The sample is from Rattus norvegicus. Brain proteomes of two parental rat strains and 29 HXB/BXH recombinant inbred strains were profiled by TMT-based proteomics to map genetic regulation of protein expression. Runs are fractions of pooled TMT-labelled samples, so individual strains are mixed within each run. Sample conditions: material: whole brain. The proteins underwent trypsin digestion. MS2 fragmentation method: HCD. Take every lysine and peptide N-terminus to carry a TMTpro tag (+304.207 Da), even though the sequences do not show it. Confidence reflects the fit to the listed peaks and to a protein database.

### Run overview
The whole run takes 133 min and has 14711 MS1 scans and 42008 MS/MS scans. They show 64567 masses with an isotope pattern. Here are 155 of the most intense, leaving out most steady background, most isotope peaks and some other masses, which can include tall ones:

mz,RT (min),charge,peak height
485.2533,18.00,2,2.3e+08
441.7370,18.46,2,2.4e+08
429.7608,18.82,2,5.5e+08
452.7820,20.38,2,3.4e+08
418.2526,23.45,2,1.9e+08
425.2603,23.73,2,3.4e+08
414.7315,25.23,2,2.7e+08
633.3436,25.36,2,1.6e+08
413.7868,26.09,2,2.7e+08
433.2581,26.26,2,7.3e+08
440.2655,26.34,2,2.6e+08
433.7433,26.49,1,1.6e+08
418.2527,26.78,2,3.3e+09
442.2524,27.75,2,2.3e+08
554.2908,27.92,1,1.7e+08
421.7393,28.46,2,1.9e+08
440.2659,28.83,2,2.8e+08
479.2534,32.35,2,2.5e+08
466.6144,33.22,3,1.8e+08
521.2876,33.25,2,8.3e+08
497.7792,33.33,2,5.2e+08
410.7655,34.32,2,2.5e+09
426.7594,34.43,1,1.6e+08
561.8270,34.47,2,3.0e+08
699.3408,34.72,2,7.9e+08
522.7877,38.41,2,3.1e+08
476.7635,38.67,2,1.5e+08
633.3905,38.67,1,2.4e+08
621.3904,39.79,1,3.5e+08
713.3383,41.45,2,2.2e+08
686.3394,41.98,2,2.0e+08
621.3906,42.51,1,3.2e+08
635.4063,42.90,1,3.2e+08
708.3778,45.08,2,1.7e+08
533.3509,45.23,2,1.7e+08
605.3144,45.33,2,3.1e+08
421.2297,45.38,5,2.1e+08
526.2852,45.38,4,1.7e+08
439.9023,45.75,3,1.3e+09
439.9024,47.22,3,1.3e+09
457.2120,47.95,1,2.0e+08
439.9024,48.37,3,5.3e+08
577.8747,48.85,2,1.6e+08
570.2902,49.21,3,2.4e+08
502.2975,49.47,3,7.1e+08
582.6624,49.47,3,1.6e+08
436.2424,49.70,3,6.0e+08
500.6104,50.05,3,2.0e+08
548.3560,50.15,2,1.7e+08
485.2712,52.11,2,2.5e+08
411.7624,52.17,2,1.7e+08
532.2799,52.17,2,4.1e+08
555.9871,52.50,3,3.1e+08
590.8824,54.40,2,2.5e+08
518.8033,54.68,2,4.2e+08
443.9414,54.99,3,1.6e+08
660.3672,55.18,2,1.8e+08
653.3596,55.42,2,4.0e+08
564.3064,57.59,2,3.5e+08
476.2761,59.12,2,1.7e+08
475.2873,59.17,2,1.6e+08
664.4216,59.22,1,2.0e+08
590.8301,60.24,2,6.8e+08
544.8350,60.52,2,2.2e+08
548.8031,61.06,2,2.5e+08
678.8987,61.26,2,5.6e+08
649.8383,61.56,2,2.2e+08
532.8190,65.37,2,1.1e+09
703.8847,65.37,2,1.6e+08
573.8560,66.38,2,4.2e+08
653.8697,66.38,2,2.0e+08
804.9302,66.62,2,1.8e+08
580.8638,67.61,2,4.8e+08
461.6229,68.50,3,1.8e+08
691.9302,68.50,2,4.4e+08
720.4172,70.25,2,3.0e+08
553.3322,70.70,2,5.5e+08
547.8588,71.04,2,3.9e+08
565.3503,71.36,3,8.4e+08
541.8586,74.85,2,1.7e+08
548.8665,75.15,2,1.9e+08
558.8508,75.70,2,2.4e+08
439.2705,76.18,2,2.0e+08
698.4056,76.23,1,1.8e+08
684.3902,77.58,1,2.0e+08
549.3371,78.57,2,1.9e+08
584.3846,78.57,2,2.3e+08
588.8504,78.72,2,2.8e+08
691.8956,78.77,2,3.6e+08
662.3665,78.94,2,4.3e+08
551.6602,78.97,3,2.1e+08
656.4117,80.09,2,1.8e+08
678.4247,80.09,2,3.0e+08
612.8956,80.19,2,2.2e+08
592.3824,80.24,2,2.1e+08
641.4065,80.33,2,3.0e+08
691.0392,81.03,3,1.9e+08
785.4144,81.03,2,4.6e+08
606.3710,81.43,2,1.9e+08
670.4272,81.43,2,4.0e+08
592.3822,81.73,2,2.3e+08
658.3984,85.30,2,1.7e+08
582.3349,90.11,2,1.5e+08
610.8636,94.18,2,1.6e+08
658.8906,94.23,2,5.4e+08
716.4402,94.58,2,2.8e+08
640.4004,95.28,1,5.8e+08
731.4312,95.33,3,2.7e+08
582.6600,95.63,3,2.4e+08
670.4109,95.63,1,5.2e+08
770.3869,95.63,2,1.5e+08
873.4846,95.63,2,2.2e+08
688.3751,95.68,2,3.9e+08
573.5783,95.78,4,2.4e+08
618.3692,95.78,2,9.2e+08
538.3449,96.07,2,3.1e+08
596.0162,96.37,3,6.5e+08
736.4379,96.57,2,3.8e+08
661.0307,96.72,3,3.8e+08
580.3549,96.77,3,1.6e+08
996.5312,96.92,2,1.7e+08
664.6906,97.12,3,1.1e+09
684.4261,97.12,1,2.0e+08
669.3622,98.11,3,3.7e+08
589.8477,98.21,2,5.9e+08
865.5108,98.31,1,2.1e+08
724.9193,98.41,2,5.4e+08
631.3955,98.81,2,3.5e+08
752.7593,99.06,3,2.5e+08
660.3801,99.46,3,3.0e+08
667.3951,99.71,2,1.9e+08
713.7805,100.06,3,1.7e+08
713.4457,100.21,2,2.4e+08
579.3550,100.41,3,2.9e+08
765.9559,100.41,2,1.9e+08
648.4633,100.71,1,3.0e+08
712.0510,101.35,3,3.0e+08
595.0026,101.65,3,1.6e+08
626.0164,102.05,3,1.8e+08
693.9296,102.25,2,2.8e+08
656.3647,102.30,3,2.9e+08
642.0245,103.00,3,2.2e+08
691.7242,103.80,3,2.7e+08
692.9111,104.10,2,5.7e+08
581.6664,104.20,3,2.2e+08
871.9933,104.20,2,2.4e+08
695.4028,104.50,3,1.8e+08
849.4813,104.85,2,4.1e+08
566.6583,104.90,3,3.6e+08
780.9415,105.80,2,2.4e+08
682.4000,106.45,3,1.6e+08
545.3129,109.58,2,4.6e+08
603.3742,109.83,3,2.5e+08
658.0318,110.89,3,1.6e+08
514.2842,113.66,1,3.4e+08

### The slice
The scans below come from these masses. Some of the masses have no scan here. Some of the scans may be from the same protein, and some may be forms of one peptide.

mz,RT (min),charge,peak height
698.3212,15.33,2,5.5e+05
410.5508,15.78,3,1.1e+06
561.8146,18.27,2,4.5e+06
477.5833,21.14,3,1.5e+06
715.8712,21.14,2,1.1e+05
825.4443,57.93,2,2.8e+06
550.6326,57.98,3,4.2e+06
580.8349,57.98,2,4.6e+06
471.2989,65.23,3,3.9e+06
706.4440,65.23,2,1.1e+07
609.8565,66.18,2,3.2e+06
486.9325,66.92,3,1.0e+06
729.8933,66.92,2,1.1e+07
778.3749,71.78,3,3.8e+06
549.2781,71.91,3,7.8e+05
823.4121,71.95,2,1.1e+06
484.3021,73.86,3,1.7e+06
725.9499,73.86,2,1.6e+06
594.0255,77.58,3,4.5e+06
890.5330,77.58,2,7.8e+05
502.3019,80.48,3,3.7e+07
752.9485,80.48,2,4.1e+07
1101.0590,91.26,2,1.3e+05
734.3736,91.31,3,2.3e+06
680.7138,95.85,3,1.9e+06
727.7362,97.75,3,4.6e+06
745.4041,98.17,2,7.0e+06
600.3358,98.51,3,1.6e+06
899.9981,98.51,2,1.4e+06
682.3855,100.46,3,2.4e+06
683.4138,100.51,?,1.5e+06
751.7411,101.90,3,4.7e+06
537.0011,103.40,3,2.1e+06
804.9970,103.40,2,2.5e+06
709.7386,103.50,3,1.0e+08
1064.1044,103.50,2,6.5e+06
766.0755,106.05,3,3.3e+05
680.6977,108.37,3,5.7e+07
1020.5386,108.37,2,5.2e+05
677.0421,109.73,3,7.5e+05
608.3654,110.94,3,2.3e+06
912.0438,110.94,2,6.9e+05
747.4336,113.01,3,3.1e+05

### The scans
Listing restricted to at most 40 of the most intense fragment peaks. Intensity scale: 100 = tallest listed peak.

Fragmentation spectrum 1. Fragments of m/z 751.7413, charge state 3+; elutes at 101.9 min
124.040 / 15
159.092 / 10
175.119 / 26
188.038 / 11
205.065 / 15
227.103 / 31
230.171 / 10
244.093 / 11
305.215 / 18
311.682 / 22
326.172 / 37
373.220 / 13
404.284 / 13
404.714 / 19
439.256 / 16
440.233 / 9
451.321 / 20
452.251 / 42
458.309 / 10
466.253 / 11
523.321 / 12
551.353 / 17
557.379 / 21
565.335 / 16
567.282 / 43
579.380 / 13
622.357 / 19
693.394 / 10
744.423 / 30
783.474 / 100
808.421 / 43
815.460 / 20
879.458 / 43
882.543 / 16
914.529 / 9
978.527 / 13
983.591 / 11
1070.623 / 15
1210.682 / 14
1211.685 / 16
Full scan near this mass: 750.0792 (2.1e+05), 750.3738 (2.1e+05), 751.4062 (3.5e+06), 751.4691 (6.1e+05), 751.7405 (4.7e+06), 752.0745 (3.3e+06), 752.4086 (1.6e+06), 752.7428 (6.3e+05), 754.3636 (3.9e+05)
Hits:
* VFHGADSDIEWLQK (90%)
Protein: Exosome complex component 10 (Exosc10, D4A1X2)
Fragment matches: 451.32 [y1], 579.38 [y2], 404.28 [b1], 551.35 [b2], 373.22 [b4^2], 466.25 [b6^2], 567.28 [b8^2], 159.09 [immonium W], 305.22 [whole tag]

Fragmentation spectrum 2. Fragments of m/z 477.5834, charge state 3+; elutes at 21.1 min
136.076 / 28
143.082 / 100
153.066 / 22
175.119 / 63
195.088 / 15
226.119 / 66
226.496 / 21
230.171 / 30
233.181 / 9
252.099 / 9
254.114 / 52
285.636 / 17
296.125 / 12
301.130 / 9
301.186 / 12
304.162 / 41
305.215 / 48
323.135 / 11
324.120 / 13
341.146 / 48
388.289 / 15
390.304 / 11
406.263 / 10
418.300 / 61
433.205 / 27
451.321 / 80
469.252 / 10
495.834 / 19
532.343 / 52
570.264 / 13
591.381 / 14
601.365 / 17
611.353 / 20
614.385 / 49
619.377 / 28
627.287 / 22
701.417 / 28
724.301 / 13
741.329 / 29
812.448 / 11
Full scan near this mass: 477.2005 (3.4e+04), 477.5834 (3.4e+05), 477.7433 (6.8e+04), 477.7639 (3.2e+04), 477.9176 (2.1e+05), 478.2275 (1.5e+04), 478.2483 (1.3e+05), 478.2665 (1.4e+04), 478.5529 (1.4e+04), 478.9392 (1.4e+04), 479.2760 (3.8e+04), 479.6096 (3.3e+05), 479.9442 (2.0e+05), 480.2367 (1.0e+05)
Hits:
* LNSANGHEER (99%)
Protein: RNA-binding protein 39 (Rbm39, Q5BJP4)
Fragment matches: 175.12 [y1], 304.16 [y2], 433.21 [y3], 570.26 [y4], 285.64 [y4^2], 627.29 [y5], 741.33 [y6], 418.30 [b1], 532.34 [b2], 619.38 [b3], 724.30 [y6-17], 601.37 [b3-18], 390.30 [a1], 591.38 [a3], 305.22 [whole tag]

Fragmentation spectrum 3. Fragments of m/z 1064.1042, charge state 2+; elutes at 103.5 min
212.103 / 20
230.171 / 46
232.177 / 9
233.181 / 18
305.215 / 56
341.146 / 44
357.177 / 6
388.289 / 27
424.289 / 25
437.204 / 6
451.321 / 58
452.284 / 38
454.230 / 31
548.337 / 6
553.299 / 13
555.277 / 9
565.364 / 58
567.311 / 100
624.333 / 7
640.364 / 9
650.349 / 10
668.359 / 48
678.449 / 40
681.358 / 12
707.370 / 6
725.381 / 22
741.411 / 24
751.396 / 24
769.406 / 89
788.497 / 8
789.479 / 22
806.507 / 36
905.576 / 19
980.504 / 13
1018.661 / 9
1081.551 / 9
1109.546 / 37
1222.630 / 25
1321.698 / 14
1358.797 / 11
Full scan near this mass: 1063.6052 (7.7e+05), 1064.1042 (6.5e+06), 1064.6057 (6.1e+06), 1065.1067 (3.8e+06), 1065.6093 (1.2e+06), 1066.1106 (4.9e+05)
Hits:
* FDTTPNELVQLNK (99%)
Protein: Oxidation resistance protein 1 (Oxr1, Q4V8B0)
Fragment matches: 451.32 [y1], 565.36 [y2], 678.45 [y3], 806.51 [y4], 905.58 [y5], 1018.66 [y6], 1358.80 [y9], 452.28 [b1], 567.31 [b2], 668.36 [b3], 769.41 [b4], 980.50 [b6], 1109.55 [b7], 1222.63 [b8], 1321.70 [b9], 548.34 [y2-17], 788.50 [y4-18], 789.48 [y4-17], 650.35 [b3-18], 751.40 [b4-18], 424.29 [a1], 640.36 [a3], 741.41 [a4], 1081.55 [a7], 212.10 [int. PN], 341.15 [int. PNE], 357.18 [int. NEL], 454.23 [int. PNEL], 553.30 [int. PNELV], 681.36 [int. PNELVQ], 305.22 [whole tag]

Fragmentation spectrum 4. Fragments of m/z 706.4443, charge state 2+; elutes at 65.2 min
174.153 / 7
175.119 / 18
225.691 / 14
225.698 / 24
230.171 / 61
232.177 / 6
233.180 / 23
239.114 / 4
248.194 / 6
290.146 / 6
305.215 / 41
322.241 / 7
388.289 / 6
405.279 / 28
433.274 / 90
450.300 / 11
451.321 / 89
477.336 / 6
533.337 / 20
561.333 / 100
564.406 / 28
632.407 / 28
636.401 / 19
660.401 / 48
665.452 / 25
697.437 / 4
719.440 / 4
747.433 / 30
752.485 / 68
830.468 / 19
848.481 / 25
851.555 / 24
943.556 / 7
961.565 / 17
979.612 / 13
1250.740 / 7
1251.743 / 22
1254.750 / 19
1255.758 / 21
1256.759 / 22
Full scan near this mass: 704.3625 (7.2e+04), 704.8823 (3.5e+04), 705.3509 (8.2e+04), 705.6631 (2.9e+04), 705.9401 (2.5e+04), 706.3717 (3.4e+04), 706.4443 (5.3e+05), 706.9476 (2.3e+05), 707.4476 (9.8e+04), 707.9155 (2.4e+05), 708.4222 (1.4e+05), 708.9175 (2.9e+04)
Hits:
* QQVSTLK (99%)
Protein: General vesicular transport factor p115 (Uso1, P41542)
Fragment matches: 451.32 [y1], 564.41 [y2], 665.45 [y3], 752.49 [y4], 851.56 [y5], 979.61 [y6], 433.27 [b1], 561.33 [b2], 660.40 [b3], 747.43 [b4], 848.48 [b5], 961.57 [b6], 830.47 [b5-18], 943.56 [b6-18], 405.28 [a1], 533.34 [a2], 632.41 [a3], 719.44 [a4], 697.44 [precursor-18^2], 305.22 [whole tag]

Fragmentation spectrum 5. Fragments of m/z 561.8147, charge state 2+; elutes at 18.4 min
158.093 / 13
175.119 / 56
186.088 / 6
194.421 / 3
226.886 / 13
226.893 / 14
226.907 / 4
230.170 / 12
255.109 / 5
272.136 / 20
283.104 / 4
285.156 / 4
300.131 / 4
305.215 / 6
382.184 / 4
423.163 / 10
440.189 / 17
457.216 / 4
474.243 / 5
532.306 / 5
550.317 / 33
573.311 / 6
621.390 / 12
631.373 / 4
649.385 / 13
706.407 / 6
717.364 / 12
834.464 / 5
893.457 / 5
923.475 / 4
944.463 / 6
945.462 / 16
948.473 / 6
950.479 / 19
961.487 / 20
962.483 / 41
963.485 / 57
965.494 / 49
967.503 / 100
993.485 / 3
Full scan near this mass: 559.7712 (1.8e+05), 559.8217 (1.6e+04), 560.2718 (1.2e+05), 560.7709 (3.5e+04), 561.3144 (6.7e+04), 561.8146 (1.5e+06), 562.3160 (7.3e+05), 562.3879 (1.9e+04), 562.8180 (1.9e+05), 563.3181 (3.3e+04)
Hits:
* TGSVGQNR (99%)
Protein: SUMO-activating enzyme subunit 1 (Sae1, Q6AXQ0)
Fragment matches: 175.12 [y1], 474.24 [y4], 573.31 [y5], 717.36 [y7], 550.32 [b3], 649.39 [b4], 706.41 [b5], 834.46 [b6], 158.09 [y1-17], 272.14 [y2-17], 457.22 [y4-17], 532.31 [b3-18], 631.37 [b4-18], 621.39 [a4], 285.16 [int. VGQ], 300.13 [int. GQN], 305.22 [whole tag]

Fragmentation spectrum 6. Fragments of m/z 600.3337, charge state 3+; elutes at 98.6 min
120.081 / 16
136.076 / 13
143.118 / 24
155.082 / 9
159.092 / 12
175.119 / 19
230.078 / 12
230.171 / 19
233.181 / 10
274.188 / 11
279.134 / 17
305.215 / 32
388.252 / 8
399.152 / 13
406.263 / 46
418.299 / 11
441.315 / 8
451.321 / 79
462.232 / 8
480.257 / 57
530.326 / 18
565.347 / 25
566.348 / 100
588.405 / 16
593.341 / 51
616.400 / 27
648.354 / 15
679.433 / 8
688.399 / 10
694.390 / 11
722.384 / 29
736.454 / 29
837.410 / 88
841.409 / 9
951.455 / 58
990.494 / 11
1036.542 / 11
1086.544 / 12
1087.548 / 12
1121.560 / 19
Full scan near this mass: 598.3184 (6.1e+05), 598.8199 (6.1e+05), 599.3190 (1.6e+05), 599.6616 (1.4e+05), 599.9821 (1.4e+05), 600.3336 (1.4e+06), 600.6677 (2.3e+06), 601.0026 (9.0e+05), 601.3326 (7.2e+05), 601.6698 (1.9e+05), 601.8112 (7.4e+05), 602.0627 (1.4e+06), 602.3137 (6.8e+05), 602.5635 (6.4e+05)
Hits:
* TPLPPGEDIIASER (90%)
Protein: Trafficking protein particle complex subunit 11 (Trappc11, D3ZHI8)
Fragment matches: 175.12 [y1], 462.23 [y4], 688.40 [y6], 1086.54 [y10], 406.26 [b1], 616.40 [b3], 588.41 [a3], 305.22 [whole tag], 1087.55 [y10 isotope]

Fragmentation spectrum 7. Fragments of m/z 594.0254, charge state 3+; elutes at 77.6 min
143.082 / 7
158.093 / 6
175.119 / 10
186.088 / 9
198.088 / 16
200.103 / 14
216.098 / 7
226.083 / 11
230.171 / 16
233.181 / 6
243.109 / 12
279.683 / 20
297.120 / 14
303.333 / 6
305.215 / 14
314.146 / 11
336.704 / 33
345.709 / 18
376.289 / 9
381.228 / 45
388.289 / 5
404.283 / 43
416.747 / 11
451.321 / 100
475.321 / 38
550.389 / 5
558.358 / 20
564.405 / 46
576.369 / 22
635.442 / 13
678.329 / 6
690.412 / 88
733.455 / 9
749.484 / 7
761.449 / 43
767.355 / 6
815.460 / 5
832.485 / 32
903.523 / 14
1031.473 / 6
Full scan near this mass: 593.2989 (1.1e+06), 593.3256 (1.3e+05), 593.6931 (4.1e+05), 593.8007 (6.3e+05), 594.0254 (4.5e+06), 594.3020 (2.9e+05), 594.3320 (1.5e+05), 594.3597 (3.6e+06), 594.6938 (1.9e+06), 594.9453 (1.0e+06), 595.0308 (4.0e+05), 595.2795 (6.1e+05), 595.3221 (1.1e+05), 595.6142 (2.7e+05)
Hits:
* VATNAAAQNAIK (99%)
Protein: Talin 2 (Tln2, D3ZA84)
Fragment matches: 451.32 [y1], 564.41 [y2], 635.44 [y3], 749.48 [y4], 404.28 [b1], 475.32 [b2], 576.37 [b3], 690.41 [b4], 761.45 [b5], 832.49 [b6], 903.52 [b7], 558.36 [b3-18], 815.46 [b6-17], 376.29 [a1], 733.46 [a5], 143.08 [int. AA], 158.09 [int. NA-28], 186.09 [int. NA], 198.09 [int. TN-18], 200.10 [int. AQ], 216.10 [int. TN], 243.11 [int. QN], 314.15 [int. AQN], 305.22 [whole tag]

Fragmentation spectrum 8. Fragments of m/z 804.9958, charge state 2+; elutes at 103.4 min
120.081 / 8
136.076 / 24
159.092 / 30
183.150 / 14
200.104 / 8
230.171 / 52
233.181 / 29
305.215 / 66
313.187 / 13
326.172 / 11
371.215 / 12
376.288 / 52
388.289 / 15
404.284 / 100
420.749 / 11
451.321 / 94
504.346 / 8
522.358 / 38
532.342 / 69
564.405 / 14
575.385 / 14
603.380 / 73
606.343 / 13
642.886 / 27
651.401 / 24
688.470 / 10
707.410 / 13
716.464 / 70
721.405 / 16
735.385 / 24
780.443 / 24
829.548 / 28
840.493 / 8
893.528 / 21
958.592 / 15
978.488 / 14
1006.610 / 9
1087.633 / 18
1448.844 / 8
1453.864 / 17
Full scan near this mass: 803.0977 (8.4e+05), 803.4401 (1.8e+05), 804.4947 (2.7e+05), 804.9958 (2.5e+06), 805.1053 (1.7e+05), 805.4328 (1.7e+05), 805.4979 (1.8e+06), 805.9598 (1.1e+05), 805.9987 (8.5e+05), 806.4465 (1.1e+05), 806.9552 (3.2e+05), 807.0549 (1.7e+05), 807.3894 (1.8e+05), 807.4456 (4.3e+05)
Hits:
* VQALLEEAK (98%)
Protein: Cysteine--tRNA ligase, cytoplasmic (Cars, B2RYA5)
Fragment matches: 451.32 [y1], 522.36 [y2], 651.40 [y3], 780.44 [y4], 893.53 [y5], 1006.61 [y6], 404.28 [b1], 532.34 [b2], 603.38 [b3], 716.46 [b4], 829.55 [b5], 958.59 [b6], 1087.63 [b7], 376.29 [a1], 504.35 [a2], 575.39 [a3], 688.47 [a4], 200.10 [int. QA], 313.19 [int. QAL], 305.22 [whole tag]

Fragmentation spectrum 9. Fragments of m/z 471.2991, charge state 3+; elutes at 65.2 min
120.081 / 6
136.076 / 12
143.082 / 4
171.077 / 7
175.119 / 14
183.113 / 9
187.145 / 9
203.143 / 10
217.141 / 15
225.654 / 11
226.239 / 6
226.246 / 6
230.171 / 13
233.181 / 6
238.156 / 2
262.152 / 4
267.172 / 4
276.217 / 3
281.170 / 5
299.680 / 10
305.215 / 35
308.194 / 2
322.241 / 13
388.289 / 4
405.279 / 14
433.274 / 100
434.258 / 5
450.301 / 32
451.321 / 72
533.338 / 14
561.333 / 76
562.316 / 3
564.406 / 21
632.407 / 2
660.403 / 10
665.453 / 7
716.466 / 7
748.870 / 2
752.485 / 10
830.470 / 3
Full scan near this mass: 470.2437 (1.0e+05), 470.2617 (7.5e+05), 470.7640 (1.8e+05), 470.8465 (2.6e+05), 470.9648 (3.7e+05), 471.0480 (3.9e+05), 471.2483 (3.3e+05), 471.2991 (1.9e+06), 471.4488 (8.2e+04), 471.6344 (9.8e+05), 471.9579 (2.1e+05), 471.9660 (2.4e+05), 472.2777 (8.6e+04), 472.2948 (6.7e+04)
Same neutral mass as scan 4, in a different charge state and at about the same time. Shared peaks include scan 4's b1, b2, b3, y1, y2, y3 and y4.
Hits:
* QQVSTLK (99%)
Protein: General vesicular transport factor p115 (Uso1, P41542)
Fragment matches: 451.32 [y1], 564.41 [y2], 665.45 [y3], 752.49 [y4], 433.27 [b1], 561.33 [b2], 660.40 [b3], 830.47 [b5-18], 405.28 [a1], 533.34 [a2], 632.41 [a3], 305.22 [whole tag]

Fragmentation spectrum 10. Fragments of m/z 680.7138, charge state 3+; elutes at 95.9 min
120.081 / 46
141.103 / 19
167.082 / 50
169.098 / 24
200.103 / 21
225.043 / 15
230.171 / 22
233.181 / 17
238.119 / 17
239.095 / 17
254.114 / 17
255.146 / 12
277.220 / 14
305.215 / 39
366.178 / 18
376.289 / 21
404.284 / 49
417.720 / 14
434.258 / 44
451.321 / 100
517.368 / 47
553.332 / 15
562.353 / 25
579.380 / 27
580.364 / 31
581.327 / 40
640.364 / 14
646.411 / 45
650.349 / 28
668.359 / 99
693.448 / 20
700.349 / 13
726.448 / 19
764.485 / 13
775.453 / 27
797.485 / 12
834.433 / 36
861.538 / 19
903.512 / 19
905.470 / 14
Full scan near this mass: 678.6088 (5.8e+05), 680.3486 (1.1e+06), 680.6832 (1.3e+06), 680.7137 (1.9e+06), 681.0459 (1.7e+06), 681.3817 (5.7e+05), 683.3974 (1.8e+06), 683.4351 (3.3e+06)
Hits:
* VIEEQM(ox)EPALEK (99%)
Protein: Leucine-rich PPR motif-containing protein, mitochondrial (Lrpprc, Q5SGE0)
Fragment matches: 451.32 [y1], 580.36 [y2], 693.45 [y3], 764.49 [y4], 861.54 [y5], 404.28 [b1], 517.37 [b2], 646.41 [b3], 775.45 [b4], 903.51 [b5], 562.35 [y2-18], 376.29 [a1], 305.22 [whole tag]

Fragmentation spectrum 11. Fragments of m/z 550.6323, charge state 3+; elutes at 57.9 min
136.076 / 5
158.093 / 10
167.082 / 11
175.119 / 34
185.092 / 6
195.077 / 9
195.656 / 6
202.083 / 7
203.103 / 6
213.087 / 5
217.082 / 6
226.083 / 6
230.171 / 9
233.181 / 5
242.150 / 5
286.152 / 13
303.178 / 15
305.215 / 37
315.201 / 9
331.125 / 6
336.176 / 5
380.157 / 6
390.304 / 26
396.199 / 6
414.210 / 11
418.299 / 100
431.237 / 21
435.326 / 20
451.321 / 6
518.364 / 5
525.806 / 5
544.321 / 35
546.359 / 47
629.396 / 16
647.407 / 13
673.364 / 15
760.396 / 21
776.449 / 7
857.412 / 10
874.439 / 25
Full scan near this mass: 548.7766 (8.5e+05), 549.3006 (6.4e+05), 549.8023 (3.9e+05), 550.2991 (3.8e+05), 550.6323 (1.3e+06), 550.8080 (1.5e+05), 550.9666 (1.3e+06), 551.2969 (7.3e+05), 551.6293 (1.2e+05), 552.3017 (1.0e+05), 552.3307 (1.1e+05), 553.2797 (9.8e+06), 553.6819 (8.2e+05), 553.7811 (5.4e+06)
Hits:
* LQTENSELQQR (99%)
Protein: General vesicular transport factor p115 (Uso1, P41542)
Fragment matches: 175.12 [y1], 303.18 [y2], 431.24 [y3], 544.32 [y4], 673.36 [y5], 760.40 [y6], 874.44 [y7], 418.30 [b1], 546.36 [b2], 647.41 [b3], 776.45 [b4], 158.09 [y1-17], 286.15 [y2-17], 414.21 [y3-17], 857.41 [y7-17], 629.40 [b3-18], 390.30 [a1], 518.36 [a2], 202.08 [int. NS], 217.08 [int. SE], 242.15 [int. LQ], 331.13 [int. ENS], 305.22 [whole tag]

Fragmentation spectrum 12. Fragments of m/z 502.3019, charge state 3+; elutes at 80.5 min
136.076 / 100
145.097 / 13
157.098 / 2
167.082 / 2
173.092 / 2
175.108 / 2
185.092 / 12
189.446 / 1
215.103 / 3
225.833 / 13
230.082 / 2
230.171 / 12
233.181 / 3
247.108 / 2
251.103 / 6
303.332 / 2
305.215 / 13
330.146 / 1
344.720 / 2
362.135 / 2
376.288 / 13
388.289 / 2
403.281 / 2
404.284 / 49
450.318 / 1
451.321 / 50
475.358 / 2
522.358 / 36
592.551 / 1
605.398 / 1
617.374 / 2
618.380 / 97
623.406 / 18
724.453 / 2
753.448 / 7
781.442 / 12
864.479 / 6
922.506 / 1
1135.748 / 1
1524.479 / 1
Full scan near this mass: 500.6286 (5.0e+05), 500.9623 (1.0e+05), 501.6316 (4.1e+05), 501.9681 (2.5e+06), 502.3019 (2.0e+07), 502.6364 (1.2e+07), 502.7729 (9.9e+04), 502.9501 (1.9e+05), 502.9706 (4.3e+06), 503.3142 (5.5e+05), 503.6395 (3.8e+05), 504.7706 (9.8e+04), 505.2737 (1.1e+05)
Hits:
* VVDYTTAK (99%)
Protein: Ras-related protein Rab-1A (Rab1A, Q6NYB7)
Fragment matches: 451.32 [y1], 522.36 [y2], 623.41 [y3], 724.45 [y4], 404.28 [b1], 618.38 [b3], 781.44 [b4], 605.40 [y3-18], 864.48 [b5-18], 376.29 [a1], 475.36 [a2], 753.45 [a4], 145.10 [int. TA-28], 173.09 [int. TA], 215.10 [int. VD], 136.08 [immonium Y], 305.22 [whole tag]

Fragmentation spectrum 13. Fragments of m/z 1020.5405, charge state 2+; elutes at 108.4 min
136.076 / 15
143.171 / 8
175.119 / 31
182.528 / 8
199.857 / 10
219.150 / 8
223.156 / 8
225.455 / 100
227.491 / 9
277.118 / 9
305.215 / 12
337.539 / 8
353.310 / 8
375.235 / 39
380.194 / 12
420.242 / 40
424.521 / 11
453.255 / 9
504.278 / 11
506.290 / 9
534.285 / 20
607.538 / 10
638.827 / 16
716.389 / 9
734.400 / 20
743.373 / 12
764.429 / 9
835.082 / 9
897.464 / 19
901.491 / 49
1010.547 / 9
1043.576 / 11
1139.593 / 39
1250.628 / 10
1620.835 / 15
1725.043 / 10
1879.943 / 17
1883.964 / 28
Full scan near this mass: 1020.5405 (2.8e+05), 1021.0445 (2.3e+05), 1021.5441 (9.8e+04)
Hits:
* DNLSYIEHIFEISR (99%)
Protein: Astrocytic phosphoprotein PEA-15 (Pea15, Q5U318)
Fragment matches: 175.12 [y1], 375.24 [y3], 504.28 [y4], 764.43 [y6], 901.49 [y7], 1620.84 [y13], 420.24 [b1], 534.29 [b2], 734.40 [b4], 897.46 [b5], 1010.55 [b6], 1139.59 [b7], 638.83 [b8^2], 716.39 [b4-18], 506.29 [a2], 277.12 [int. FE], 380.19 [int. IEH], 136.08 [immonium Y], 305.22 [whole tag]

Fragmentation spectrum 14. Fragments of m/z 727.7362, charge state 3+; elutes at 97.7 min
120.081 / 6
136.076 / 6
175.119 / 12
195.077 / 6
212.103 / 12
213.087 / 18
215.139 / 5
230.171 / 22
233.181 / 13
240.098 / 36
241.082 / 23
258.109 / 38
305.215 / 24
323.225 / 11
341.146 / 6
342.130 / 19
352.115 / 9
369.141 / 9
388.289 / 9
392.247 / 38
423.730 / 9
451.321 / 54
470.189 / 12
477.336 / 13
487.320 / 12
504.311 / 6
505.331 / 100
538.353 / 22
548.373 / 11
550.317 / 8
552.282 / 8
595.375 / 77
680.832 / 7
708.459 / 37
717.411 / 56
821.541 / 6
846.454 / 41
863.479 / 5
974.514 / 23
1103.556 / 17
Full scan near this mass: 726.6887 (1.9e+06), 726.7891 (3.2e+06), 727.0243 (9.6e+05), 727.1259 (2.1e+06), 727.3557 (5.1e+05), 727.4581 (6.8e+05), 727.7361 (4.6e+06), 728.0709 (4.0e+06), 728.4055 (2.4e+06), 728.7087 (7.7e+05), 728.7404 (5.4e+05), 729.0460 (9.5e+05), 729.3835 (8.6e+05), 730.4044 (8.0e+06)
Hits:
* SLPDEQEQEIIGSK (99%)
Protein: Neurogenic locus notch homolog protein 2 (Notch2, Q9QW30)
Fragment matches: 451.32 [y1], 538.35 [y2], 595.38 [y3], 708.46 [y4], 821.54 [y5], 392.25 [b1], 505.33 [b2], 717.41 [b4], 846.45 [b5], 974.51 [b6], 1103.56 [b7], 487.32 [b2-18], 477.34 [a2], 213.09 [int. PD], 240.10 [int. EQ-18], 258.11 [int. EQ], 342.13 [int. PDE], 470.19 [int. PDEQ], 305.22 [whole tag]

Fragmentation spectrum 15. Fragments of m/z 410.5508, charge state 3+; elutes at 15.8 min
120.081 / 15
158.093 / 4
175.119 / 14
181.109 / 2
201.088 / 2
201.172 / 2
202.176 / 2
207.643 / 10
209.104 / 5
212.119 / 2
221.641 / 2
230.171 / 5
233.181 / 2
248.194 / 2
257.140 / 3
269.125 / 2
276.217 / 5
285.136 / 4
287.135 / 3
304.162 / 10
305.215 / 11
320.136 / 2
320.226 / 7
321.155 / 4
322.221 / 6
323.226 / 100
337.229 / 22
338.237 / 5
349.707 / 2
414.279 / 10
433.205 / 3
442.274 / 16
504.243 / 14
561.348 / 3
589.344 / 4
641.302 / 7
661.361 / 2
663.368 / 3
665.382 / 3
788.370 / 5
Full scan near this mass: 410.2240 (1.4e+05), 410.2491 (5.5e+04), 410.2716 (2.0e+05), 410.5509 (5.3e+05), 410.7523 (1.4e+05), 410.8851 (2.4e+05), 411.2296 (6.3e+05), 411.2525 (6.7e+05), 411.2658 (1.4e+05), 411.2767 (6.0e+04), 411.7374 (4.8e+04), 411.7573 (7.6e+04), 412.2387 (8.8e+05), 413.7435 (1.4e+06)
Hits:
* HFHAEER (99%)
Protein: Apoptosis-inducing factor 3 (Aifm3, D3ZF03)
Fragment matches: 175.12 [y1], 304.16 [y2], 433.21 [y3], 504.24 [y4], 641.30 [y5], 321.16 [y5^2], 788.37 [y6], 442.27 [b1], 221.64 [b1^2], 589.34 [b2], 158.09 [y1-17], 287.14 [y2-17], 414.28 [a1], 561.35 [a2], 120.08 [immonium F], 305.22 [whole tag]

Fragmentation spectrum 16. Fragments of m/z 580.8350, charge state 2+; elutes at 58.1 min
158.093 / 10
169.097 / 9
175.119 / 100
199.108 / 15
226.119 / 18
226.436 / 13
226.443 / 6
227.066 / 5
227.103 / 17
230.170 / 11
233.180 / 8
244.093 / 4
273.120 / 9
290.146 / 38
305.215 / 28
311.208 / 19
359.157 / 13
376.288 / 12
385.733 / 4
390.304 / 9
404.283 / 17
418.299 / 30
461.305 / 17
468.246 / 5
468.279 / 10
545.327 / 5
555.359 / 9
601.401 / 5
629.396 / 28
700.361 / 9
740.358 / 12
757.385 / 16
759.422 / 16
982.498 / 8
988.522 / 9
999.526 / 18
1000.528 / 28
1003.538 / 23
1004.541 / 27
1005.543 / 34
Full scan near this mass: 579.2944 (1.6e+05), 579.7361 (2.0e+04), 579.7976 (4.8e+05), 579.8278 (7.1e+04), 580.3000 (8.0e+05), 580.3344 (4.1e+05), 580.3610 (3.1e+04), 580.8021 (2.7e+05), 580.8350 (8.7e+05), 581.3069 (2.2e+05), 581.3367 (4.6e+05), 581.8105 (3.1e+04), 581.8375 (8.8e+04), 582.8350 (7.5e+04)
Hits:
* VGPAIEDR (95%)
Protein: A-kinase anchor protein 1, mitochondrial (Akap1, O88884)
Fragment matches: 175.12 [y1], 290.15 [y2], 700.36 [y6], 757.39 [y7], 404.28 [b1], 461.31 [b2], 629.40 [b4], 158.09 [y1-17], 273.12 [y2-17], 740.36 [y7-17], 376.29 [a1], 601.40 [a4], 226.12 [int. GPA], 305.22 [whole tag]

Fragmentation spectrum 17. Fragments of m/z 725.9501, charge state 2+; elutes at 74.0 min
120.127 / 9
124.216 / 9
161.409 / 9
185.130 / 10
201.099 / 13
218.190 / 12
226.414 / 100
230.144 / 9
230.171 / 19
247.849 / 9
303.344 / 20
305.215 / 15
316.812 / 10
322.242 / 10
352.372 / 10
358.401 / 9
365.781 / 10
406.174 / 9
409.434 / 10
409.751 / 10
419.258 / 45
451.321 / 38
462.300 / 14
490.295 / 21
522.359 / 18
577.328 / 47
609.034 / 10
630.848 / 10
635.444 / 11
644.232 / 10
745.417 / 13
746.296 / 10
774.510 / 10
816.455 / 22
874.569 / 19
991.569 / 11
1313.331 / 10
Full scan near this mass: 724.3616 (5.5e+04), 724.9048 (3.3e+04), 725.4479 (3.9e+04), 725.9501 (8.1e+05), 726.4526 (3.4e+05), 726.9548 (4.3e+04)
Hits:
* NASPAALAK (99%)
Protein: Copine-7 (Cpne7, H1UBN0)
Fragment matches: 451.32 [y1], 522.36 [y2], 635.44 [y3], 874.57 [y6], 419.26 [b1], 490.30 [b2], 577.33 [b3], 745.42 [b5], 816.46 [b6], 462.30 [a2], 305.22 [whole tag]

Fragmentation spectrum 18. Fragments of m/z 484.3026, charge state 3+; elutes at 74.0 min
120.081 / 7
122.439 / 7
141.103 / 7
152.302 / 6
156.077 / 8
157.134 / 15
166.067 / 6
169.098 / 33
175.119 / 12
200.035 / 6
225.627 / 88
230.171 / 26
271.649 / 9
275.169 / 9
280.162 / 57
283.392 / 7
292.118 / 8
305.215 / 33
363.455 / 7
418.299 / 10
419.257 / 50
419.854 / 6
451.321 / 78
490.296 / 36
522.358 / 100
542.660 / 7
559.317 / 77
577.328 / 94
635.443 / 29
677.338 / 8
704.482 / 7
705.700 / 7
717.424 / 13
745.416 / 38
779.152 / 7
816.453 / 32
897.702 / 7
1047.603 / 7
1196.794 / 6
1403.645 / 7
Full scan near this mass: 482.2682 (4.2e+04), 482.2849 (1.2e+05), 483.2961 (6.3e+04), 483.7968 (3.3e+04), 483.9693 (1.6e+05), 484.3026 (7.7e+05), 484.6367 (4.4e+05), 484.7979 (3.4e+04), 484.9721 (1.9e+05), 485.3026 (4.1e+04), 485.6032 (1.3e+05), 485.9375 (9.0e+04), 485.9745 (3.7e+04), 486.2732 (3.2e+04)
The same neutral mass as scan 17, in a different charge state and at about the same time. Shared peaks include that scan's b1, b2, b3, b5, b6, y1, y2 and y3.
Hits:
* NASPAALAK (99%)
Protein: Copine-7 (Cpne7, H1UBN0)
Fragment matches: 451.32 [y1], 522.36 [y2], 635.44 [y3], 419.26 [b1], 490.30 [b2], 577.33 [b3], 745.42 [b5], 816.45 [b6], 559.32 [b3-18], 717.42 [a5], 141.10 [int. PA-28], 169.10 [int. PA], 305.22 [whole tag]

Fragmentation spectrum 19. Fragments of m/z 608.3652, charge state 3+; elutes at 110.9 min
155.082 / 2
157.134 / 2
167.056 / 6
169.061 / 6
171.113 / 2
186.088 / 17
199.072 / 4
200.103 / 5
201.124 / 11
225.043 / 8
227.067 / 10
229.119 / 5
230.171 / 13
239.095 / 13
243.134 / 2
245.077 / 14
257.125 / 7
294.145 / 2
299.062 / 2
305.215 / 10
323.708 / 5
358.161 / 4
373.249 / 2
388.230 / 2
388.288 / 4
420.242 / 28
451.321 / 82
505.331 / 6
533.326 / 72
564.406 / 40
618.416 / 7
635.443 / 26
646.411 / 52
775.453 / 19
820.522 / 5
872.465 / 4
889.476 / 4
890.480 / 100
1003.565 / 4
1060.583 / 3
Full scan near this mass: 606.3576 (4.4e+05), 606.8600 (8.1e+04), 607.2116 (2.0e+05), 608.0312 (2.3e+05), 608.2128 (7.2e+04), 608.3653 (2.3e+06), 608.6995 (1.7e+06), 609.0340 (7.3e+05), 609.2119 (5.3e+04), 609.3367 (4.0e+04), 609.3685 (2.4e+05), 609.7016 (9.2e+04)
Hits:
* DLLEDLGQALK (99%)
Protein: Cystathionine gamma-lyase (Cth, P18757)
Fragment matches: 451.32 [y1], 564.41 [y2], 635.44 [y3], 820.52 [y5], 420.24 [b1], 533.33 [b2], 646.41 [b3], 775.45 [b4], 890.48 [b5], 1003.57 [b6], 1060.58 [b7], 872.47 [b5-18], 505.33 [a2], 618.42 [a3], 171.11 [int. LG], 186.09 [int. GQ], 200.10 [int. QA], 201.12 [int. DL-28], 227.07 [int. ED-18], 229.12 [int. DL], 243.13 [int. LE], 245.08 [int. ED], 257.13 [int. GQA], 358.16 [int. LED], 305.22 [whole tag]

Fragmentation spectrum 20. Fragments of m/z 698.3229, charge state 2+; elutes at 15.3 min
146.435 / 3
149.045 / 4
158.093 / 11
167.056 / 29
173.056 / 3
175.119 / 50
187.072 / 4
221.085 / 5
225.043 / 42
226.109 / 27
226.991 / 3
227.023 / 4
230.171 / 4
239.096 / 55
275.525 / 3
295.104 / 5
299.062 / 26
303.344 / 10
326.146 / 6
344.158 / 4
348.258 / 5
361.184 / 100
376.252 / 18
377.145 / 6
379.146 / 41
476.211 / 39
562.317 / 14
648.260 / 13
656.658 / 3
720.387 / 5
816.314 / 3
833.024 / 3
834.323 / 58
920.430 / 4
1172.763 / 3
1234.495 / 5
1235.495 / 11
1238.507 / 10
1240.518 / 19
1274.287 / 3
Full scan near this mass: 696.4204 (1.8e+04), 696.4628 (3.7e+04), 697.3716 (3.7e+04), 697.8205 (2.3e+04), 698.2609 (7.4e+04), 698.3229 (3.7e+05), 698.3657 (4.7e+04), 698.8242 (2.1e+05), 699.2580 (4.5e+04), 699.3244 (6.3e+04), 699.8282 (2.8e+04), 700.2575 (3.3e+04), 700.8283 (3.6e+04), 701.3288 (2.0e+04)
Hits:
* AADGEGDDGER (99%)
Protein: Voltage-dependent P/Q-type calcium channel subunit alpha-1A (Cacna1a, P54282)
Fragment matches: 175.12 [y1], 361.18 [y3], 476.21 [y4], 648.26 [y6], 834.32 [y8], 376.25 [b1], 562.32 [b3], 920.43 [b7], 158.09 [y1-17], 344.16 [y3-17], 816.31 [y8-18], 348.26 [a1], 173.06 [int. DG], 187.07 [int. AD]

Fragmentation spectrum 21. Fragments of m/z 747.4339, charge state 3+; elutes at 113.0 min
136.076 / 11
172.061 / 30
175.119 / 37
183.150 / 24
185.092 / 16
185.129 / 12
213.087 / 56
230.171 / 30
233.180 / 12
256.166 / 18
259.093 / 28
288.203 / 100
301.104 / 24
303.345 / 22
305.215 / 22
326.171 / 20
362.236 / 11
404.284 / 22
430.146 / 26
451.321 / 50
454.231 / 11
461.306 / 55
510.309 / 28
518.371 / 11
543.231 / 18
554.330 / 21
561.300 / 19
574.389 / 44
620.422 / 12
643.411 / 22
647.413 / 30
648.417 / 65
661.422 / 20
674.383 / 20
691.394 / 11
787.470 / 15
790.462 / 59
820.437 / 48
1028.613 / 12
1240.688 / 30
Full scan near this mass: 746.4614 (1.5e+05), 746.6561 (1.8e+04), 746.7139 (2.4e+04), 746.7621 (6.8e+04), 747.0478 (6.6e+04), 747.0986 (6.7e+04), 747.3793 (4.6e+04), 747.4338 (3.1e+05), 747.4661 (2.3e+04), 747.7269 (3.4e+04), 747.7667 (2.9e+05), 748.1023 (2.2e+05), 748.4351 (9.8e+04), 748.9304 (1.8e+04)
Hits:
* GVLSEPLPDLQLLTGDIR (99%)
Protein: Astrotactin-2 (Astn2, A0A096MK06)
Fragment matches: 175.12 [y1], 288.20 [y2], 561.30 [y5], 674.38 [y6], 787.47 [y7], 1028.61 [y9], 1240.69 [y11], 362.24 [b1], 461.31 [b2], 574.39 [b3], 661.42 [b4], 790.46 [b5], 643.41 [b4-18], 326.17 [int. LPD], 454.23 [int. PDLQ], 305.22 [whole tag]

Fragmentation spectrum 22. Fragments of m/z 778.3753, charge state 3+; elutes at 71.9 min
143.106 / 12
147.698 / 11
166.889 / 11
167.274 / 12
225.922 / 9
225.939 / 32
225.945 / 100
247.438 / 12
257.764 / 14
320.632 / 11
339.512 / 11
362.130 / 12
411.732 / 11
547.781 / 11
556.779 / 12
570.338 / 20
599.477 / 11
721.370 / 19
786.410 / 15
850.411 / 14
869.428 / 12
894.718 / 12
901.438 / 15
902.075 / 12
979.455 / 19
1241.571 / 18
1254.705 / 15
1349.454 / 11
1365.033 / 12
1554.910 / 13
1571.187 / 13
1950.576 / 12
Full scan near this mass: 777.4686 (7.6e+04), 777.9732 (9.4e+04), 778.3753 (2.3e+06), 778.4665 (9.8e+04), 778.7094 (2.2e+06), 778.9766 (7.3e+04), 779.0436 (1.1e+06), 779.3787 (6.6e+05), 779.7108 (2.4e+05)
Hits:
* ASEEEEIGGPEDSEAVQPR (90%)
Protein: Nucleolar protein 3 (Nol3, Q62881)
Fragment matches: 570.34 [y5], 786.41 [y7], 901.44 [y8], 1241.57 [y12], 721.37 [b4], 850.41 [b5], 979.46 [b6]

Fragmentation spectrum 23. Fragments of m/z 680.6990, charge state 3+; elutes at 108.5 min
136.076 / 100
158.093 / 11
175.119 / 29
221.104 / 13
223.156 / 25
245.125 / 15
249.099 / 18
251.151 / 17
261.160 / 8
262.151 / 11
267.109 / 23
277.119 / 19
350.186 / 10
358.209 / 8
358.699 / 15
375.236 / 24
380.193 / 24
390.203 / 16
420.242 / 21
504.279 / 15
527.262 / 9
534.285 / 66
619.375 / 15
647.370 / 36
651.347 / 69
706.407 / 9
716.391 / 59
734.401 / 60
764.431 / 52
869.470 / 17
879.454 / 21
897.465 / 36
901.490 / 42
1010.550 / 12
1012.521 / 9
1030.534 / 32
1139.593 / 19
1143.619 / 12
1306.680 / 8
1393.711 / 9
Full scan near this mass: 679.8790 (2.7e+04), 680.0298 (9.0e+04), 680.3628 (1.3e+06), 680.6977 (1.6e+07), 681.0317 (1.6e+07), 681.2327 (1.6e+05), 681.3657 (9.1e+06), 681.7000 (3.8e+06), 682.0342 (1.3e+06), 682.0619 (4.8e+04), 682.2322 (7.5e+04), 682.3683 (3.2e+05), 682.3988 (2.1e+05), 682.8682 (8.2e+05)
The same neutral mass as scan 13, at another charge and at about the same time. The peaks in common include scan 13's b5, b6, b7, y1, y3, y4, y6 and y7.
Hits:
* DNLSYIEHIFEISR (99%)
Protein: Astrocytic phosphoprotein PEA-15 (Pea15, Q5U318)
Fragment matches: 175.12 [y1], 262.15 [y2], 375.24 [y3], 504.28 [y4], 651.35 [y5], 764.43 [y6], 901.49 [y7], 1030.53 [y8], 1143.62 [y9], 1306.68 [y10], 1393.71 [y11], 420.24 [b1], 534.29 [b2], 647.37 [b3], 734.40 [b4], 897.47 [b5], 1010.55 [b6], 1139.59 [b7], 158.09 [y1-17], 245.13 [y2-17], 358.21 [y3-17], 1012.52 [y8-18], 716.39 [b4-18], 879.45 [b5-18], 619.38 [a3], 706.41 [a4], 869.47 [a5], 223.16 [int. HI-28], 249.10 [int. EH-18], 251.15 [int. HI], 261.16 [int. IF], 267.11 [int. EH], 277.12 [int. FE], 380.19 [int. IEH], 390.20 [int. IFE], 527.26 [int. EHIF], 136.08 [immonium Y]

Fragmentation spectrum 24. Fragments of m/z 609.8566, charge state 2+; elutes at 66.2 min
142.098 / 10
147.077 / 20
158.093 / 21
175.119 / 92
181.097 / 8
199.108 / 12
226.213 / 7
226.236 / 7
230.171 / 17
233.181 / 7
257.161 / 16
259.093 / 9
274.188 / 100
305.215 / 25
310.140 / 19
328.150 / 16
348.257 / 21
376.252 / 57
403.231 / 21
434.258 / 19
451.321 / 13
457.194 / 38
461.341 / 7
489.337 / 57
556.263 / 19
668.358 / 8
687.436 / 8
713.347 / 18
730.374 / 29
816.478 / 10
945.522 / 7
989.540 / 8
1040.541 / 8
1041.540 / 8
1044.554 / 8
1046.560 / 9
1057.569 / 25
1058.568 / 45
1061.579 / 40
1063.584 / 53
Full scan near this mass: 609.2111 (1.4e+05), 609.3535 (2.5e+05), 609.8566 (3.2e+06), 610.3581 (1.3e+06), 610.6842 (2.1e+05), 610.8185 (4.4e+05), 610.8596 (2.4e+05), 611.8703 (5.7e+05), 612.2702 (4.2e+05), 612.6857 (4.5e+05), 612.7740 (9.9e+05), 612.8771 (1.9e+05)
Hits:
* ALPTEEVR (99%)
Protein: GATOR1 complex protein DEPDC5 (Depdc5, A0A8I5YBC5)
Fragment matches: 175.12 [y1], 274.19 [y2], 403.23 [y3], 730.37 [y6], 376.25 [b1], 489.34 [b2], 687.44 [b4], 816.48 [b5], 945.52 [b6], 158.09 [y1-17], 257.16 [y2-17], 713.35 [y6-17], 348.26 [a1], 461.34 [a2], 181.10 [int. PT-18], 199.11 [int. PT], 259.09 [int. EE], 310.14 [int. PTE-18], 328.15 [int. PTE], 457.19 [int. PTEE], 556.26 [int. PTEEV], 305.22 [whole tag]

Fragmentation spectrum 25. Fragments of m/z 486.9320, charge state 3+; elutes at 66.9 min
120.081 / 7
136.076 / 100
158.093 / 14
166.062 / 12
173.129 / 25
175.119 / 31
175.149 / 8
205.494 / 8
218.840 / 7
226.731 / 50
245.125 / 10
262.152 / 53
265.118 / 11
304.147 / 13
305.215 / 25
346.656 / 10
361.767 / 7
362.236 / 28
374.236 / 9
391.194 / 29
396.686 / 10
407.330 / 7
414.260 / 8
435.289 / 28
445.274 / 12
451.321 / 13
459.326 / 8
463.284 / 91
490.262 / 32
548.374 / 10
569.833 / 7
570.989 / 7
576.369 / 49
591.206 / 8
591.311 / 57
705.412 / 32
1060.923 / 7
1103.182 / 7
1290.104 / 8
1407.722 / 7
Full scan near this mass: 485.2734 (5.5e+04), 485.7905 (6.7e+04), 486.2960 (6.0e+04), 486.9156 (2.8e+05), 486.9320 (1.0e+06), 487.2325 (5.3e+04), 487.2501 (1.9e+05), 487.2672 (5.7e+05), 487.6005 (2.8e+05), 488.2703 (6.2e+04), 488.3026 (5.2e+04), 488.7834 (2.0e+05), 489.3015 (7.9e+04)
Hits:
* GTIEYTVESR (99%)
Protein: Oxidation resistance protein 1 (Oxr1, Q4V8B0)
Fragment matches: 175.12 [y1], 262.15 [y2], 391.19 [y3], 490.26 [y4], 591.31 [y5], 362.24 [b1], 463.28 [b2], 576.37 [b3], 705.41 [b4], 158.09 [y1-17], 245.13 [y2-17], 445.27 [b2-18], 435.29 [a2], 548.37 [a3], 265.12 [int. YT], 136.08 [immonium Y], 305.22 [whole tag]

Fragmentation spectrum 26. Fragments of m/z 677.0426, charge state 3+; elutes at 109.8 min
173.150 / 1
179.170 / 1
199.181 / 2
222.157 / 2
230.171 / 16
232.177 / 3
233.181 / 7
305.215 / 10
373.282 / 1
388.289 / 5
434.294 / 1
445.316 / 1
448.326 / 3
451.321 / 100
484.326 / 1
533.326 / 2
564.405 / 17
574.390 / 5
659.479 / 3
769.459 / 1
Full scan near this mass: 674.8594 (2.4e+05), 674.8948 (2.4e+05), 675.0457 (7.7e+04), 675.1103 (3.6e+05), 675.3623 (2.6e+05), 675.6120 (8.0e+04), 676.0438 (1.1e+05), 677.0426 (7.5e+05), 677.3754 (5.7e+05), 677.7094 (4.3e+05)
Hits:
* LDWGNEQLGLDLVPR (60%)
Protein: Dedicator of cytokinesis protein 4 (Dock4, A0A8I5ZNR8), if the peptide is right
Fragment matches: 484.33 [y4], 769.46 [y7], 533.33 [b2], 305.22 [whole tag]

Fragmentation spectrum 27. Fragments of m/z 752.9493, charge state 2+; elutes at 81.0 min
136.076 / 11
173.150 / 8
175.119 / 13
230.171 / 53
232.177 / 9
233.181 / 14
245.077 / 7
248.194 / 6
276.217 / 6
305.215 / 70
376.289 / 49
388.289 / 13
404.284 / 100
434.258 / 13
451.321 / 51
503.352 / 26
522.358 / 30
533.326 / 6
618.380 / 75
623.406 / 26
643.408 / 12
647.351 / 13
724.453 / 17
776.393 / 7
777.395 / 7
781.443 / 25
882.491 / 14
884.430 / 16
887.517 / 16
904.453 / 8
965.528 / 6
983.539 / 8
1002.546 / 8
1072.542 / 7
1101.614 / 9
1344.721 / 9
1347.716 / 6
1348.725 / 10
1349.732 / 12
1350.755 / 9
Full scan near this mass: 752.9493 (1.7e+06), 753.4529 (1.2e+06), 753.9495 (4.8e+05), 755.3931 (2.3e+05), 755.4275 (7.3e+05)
Same neutral mass as scan 12, at another charge and at about the same time. The peaks in common include that scan's b1, b3, b4, y1, y2, y3 and y4.
Hits:
* VVDYTTAK (99%)
Protein: Ras-related protein Rab-1A (Rab1A, Q6NYB7)
Fragment matches: 451.32 [y1], 522.36 [y2], 623.41 [y3], 724.45 [y4], 887.52 [y5], 1002.55 [y6], 1101.61 [y7], 404.28 [b1], 503.35 [b2], 618.38 [b3], 781.44 [b4], 882.49 [b5], 983.54 [b6], 965.53 [b6-18], 376.29 [a1], 136.08 [immonium Y], 305.22 [whole tag]

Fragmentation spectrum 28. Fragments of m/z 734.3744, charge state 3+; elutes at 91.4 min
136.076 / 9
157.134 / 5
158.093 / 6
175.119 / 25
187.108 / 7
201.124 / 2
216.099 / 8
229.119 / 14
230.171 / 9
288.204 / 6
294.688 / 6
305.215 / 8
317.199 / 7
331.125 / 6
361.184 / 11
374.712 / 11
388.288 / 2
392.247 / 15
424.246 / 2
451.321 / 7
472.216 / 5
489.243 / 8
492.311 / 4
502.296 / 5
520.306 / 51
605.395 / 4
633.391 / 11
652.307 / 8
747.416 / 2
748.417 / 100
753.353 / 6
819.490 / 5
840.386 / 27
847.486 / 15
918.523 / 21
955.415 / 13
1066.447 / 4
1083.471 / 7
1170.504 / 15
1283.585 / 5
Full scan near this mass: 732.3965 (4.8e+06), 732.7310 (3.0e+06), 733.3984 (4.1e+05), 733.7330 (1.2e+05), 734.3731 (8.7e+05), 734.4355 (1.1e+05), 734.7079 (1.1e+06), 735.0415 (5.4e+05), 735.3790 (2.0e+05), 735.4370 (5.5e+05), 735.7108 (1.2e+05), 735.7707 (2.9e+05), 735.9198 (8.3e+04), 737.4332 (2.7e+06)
Hits:
* SQIDVALSQDSTYQGER (99%)
Protein: Regulator of nonsense transcripts 1 (Upf1, A0A0U1RS25)
Fragment matches: 175.12 [y1], 361.18 [y3], 489.24 [y4], 652.31 [y5], 753.35 [y6], 840.39 [y7], 955.42 [y8], 1083.47 [y9], 1170.50 [y10], 1283.59 [y11], 392.25 [b1], 520.31 [b2], 633.39 [b3], 748.42 [b4], 847.49 [b5], 918.52 [b6], 158.09 [y1-17], 472.22 [y4-17], 1066.45 [y9-17], 502.30 [b2-18], 492.31 [a2], 605.40 [a3], 819.49 [a5], 201.12 [int. LS], 216.10 [int. SQ], 229.12 [int. ID], 331.13 [int. SQD], 136.08 [immonium Y], 305.22 [whole tag]

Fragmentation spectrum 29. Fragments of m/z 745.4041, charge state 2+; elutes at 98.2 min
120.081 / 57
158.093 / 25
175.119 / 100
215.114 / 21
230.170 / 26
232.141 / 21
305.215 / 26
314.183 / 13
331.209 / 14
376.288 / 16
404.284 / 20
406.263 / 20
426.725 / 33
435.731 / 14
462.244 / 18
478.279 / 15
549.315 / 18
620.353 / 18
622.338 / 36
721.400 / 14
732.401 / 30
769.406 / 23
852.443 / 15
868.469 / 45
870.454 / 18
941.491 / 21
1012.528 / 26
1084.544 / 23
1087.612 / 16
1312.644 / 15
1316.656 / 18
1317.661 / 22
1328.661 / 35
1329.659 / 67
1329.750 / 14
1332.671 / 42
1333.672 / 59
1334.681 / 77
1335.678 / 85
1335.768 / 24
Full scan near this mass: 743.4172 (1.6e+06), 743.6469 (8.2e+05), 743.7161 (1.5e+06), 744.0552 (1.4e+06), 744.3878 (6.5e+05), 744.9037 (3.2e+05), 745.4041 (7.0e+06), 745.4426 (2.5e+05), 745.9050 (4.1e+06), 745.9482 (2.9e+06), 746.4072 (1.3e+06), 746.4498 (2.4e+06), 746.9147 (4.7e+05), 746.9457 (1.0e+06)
Hits:
* TSEFTAAFVGR (99%)
Protein: Importin 9 (Ipo9, D4A857)
Fragment matches: 175.12 [y1], 232.14 [y2], 331.21 [y3], 478.28 [y4], 549.32 [y5], 620.35 [y6], 721.40 [y7], 868.47 [y8], 1084.54 [y10], 406.26 [b1], 622.34 [b3], 769.41 [b4], 870.45 [b5], 941.49 [b6], 1012.53 [b7], 158.09 [y1-17], 215.11 [y2-17], 314.18 [y3-17], 852.44 [b5-18], 120.08 [immonium F], 305.22 [whole tag]

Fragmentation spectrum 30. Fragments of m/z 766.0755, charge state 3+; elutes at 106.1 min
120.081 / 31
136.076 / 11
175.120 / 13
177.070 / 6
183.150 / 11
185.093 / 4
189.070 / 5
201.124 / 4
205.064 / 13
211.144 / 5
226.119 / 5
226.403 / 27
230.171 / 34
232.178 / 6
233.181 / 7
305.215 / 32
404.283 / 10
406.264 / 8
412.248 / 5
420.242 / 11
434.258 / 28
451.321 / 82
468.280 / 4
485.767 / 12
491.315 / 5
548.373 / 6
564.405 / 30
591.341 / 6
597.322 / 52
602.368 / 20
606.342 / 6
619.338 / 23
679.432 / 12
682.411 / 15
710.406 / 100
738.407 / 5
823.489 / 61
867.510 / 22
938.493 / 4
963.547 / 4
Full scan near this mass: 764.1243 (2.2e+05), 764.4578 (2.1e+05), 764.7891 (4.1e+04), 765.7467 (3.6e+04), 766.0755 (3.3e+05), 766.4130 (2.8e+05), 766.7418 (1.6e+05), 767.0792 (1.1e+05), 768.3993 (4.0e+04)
Hits:
* EYLIM(ox)GMDGVTSDLK (85%)
* EYLIMGM(ox)DGVTSDLK (10%)
Localization is not certain.
Protein: Complement C4 (C4, P08649)
Fragment matches under the best match: 451.32 [y1], 564.41 [y2], 679.43 [y3], 867.51 [y5], 434.26 [b1], 597.32 [b2], 710.41 [b3], 823.49 [b4], 963.55 [b6-64], 406.26 [a1], 682.41 [a3], 177.07 [int. M(ox)G-28], 189.07 [int. GM], 201.12 [int. VT], 205.06 [int. M(ox)G], 136.08 [immonium Y], 305.22 [whole tag]

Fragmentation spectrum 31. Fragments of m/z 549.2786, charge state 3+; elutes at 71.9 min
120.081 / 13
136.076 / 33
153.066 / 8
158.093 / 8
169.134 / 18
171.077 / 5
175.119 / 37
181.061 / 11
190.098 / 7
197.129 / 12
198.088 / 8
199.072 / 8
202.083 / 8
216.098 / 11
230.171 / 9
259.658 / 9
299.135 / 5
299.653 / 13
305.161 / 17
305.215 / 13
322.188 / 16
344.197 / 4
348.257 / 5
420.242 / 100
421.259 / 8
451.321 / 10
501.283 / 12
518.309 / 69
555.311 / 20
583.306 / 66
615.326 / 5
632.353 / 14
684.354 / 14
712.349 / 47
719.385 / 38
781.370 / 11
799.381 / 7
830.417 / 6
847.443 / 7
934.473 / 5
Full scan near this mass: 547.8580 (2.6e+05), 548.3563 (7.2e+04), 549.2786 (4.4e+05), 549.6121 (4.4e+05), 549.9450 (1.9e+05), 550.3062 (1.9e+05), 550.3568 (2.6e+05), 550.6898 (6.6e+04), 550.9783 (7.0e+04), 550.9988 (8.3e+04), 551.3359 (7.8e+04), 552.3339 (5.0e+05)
Hits:
* DYESQSNPVFR (99%)
Protein: Chloride channel CLIC-like protein 1 (Clcc1, Q9WU61)
Fragment matches: 175.12 [y1], 322.19 [y2], 421.26 [y3], 518.31 [y4], 259.66 [y4^2], 632.35 [y5], 719.39 [y6], 847.44 [y7], 934.47 [y8], 420.24 [b1], 583.31 [b2], 712.35 [b3], 799.38 [b4], 158.09 [y1-17], 305.16 [y2-17], 501.28 [y4-17], 615.33 [y5-17], 830.42 [y7-17], 781.37 [b4-18], 555.31 [a2], 684.35 [a3], 169.13 [int. PV-28], 197.13 [int. PV], 198.09 [int. SQ-18], 202.08 [int. SN], 216.10 [int. SQ], 299.14 [int. SNP], 344.20 [int. PVF], 120.08 [immonium F], 136.08 [immonium Y], 305.22 [whole tag]

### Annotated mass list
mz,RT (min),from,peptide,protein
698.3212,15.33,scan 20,AADGEGDDGER,Cacna1a
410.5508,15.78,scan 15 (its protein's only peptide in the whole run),HFHAEER,Aifm3 (rests on one peptide)
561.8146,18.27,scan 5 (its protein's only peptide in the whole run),TGSVGQNR,Sae1 (rests on one peptide)
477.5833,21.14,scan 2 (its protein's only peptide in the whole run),LNSANGHEER,Rbm39 (rests on one peptide)
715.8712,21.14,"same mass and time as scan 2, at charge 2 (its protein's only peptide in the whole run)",LNSANGHEER,Rbm39 (rests on one peptide)
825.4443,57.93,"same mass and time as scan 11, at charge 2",LQTENSELQQR,Uso1
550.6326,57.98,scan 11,LQTENSELQQR,Uso1
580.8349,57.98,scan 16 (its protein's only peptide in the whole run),VGPAIEDR,Akap1 (rests on one peptide)
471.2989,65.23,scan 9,QQVSTLK,Uso1
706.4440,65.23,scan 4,QQVSTLK,Uso1
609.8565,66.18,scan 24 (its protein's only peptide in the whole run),ALPTEEVR,Depdc5 (rests on one peptide)
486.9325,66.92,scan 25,GTIEYTVESR,Oxr1
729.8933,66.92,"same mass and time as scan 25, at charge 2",GTIEYTVESR,Oxr1
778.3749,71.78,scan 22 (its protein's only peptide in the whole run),ASEEEEIGGPEDSEAVQPR,Nol3 (rests on one peptide)
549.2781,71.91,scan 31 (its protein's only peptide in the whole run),DYESQSNPVFR,Clcc1 (rests on one peptide)
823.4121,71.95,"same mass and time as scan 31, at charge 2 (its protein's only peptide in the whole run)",DYESQSNPVFR,Clcc1 (rests on one peptide)
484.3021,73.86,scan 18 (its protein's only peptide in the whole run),NASPAALAK,Cpne7 (rests on one peptide)
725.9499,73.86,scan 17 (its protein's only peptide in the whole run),NASPAALAK,Cpne7 (rests on one peptide)
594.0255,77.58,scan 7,VATNAAAQNAIK,Tln2
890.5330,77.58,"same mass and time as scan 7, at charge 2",VATNAAAQNAIK,Tln2
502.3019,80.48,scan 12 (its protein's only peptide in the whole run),VVDYTTAK,Rab1A (rests on one peptide)
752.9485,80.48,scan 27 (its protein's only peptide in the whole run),VVDYTTAK,Rab1A (rests on one peptide)
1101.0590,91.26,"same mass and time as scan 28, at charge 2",SQIDVALSQDSTYQGER,Upf1
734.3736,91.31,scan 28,SQIDVALSQDSTYQGER,Upf1
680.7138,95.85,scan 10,VIEEQM(ox)EPALEK,Lrpprc
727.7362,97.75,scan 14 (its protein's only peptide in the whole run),SLPDEQEQEIIGSK,Notch2 (rests on one peptide)
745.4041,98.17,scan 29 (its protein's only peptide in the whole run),TSEFTAAFVGR,Ipo9 (rests on one peptide)
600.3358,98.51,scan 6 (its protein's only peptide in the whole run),TPLPPGEDIIASER,Trappc11 (rests on one peptide)
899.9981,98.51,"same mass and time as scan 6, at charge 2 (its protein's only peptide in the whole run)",TPLPPGEDIIASER,Trappc11 (rests on one peptide)
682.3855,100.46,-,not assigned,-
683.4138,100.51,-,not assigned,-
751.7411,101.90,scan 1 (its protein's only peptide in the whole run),VFHGADSDIEWLQK,Exosc10 (rests on one peptide)
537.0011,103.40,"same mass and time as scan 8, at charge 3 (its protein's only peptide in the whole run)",VQALLEEAK,Cars (rests on one peptide)
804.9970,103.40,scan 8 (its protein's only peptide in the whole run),VQALLEEAK,Cars (rests on one peptide)
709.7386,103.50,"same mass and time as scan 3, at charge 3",FDTTPNELVQLNK,Oxr1
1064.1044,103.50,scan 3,FDTTPNELVQLNK,Oxr1
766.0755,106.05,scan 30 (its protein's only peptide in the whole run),EYLIM(ox)GMDGVTSDLK (site uncertain),C4 (rests on one peptide)
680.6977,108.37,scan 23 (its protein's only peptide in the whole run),DNLSYIEHIFEISR,Pea15 (rests on one peptide)
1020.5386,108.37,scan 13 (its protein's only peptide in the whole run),DNLSYIEHIFEISR,Pea15 (rests on one peptide)
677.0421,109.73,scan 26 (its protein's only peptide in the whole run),LDWGNEQLGLDLVPR (uncertain),"Dock4, if the peptide is right (rests on one peptide)"
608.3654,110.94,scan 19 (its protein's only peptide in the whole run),DLLEDLGQALK,Cth (rests on one peptide)
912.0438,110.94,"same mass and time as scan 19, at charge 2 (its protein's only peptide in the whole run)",DLLEDLGQALK,Cth (rests on one peptide)
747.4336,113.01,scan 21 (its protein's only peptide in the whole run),GVLSEPLPDLQLLTGDIR,Astn2 (rests on one peptide)

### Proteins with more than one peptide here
- Scans 3 and 25: 2 peptides of Oxidation resistance protein 1 (Oxr1, Q4V8B0). These scans cover residues 89-98 and 108-120 of its 839 residues.
- Scans 4, 9 and 11: 2 peptides of General vesicular transport factor p115 (Uso1, P41542). These scans cover residues 671-677 and 811-821 of its 959 residues.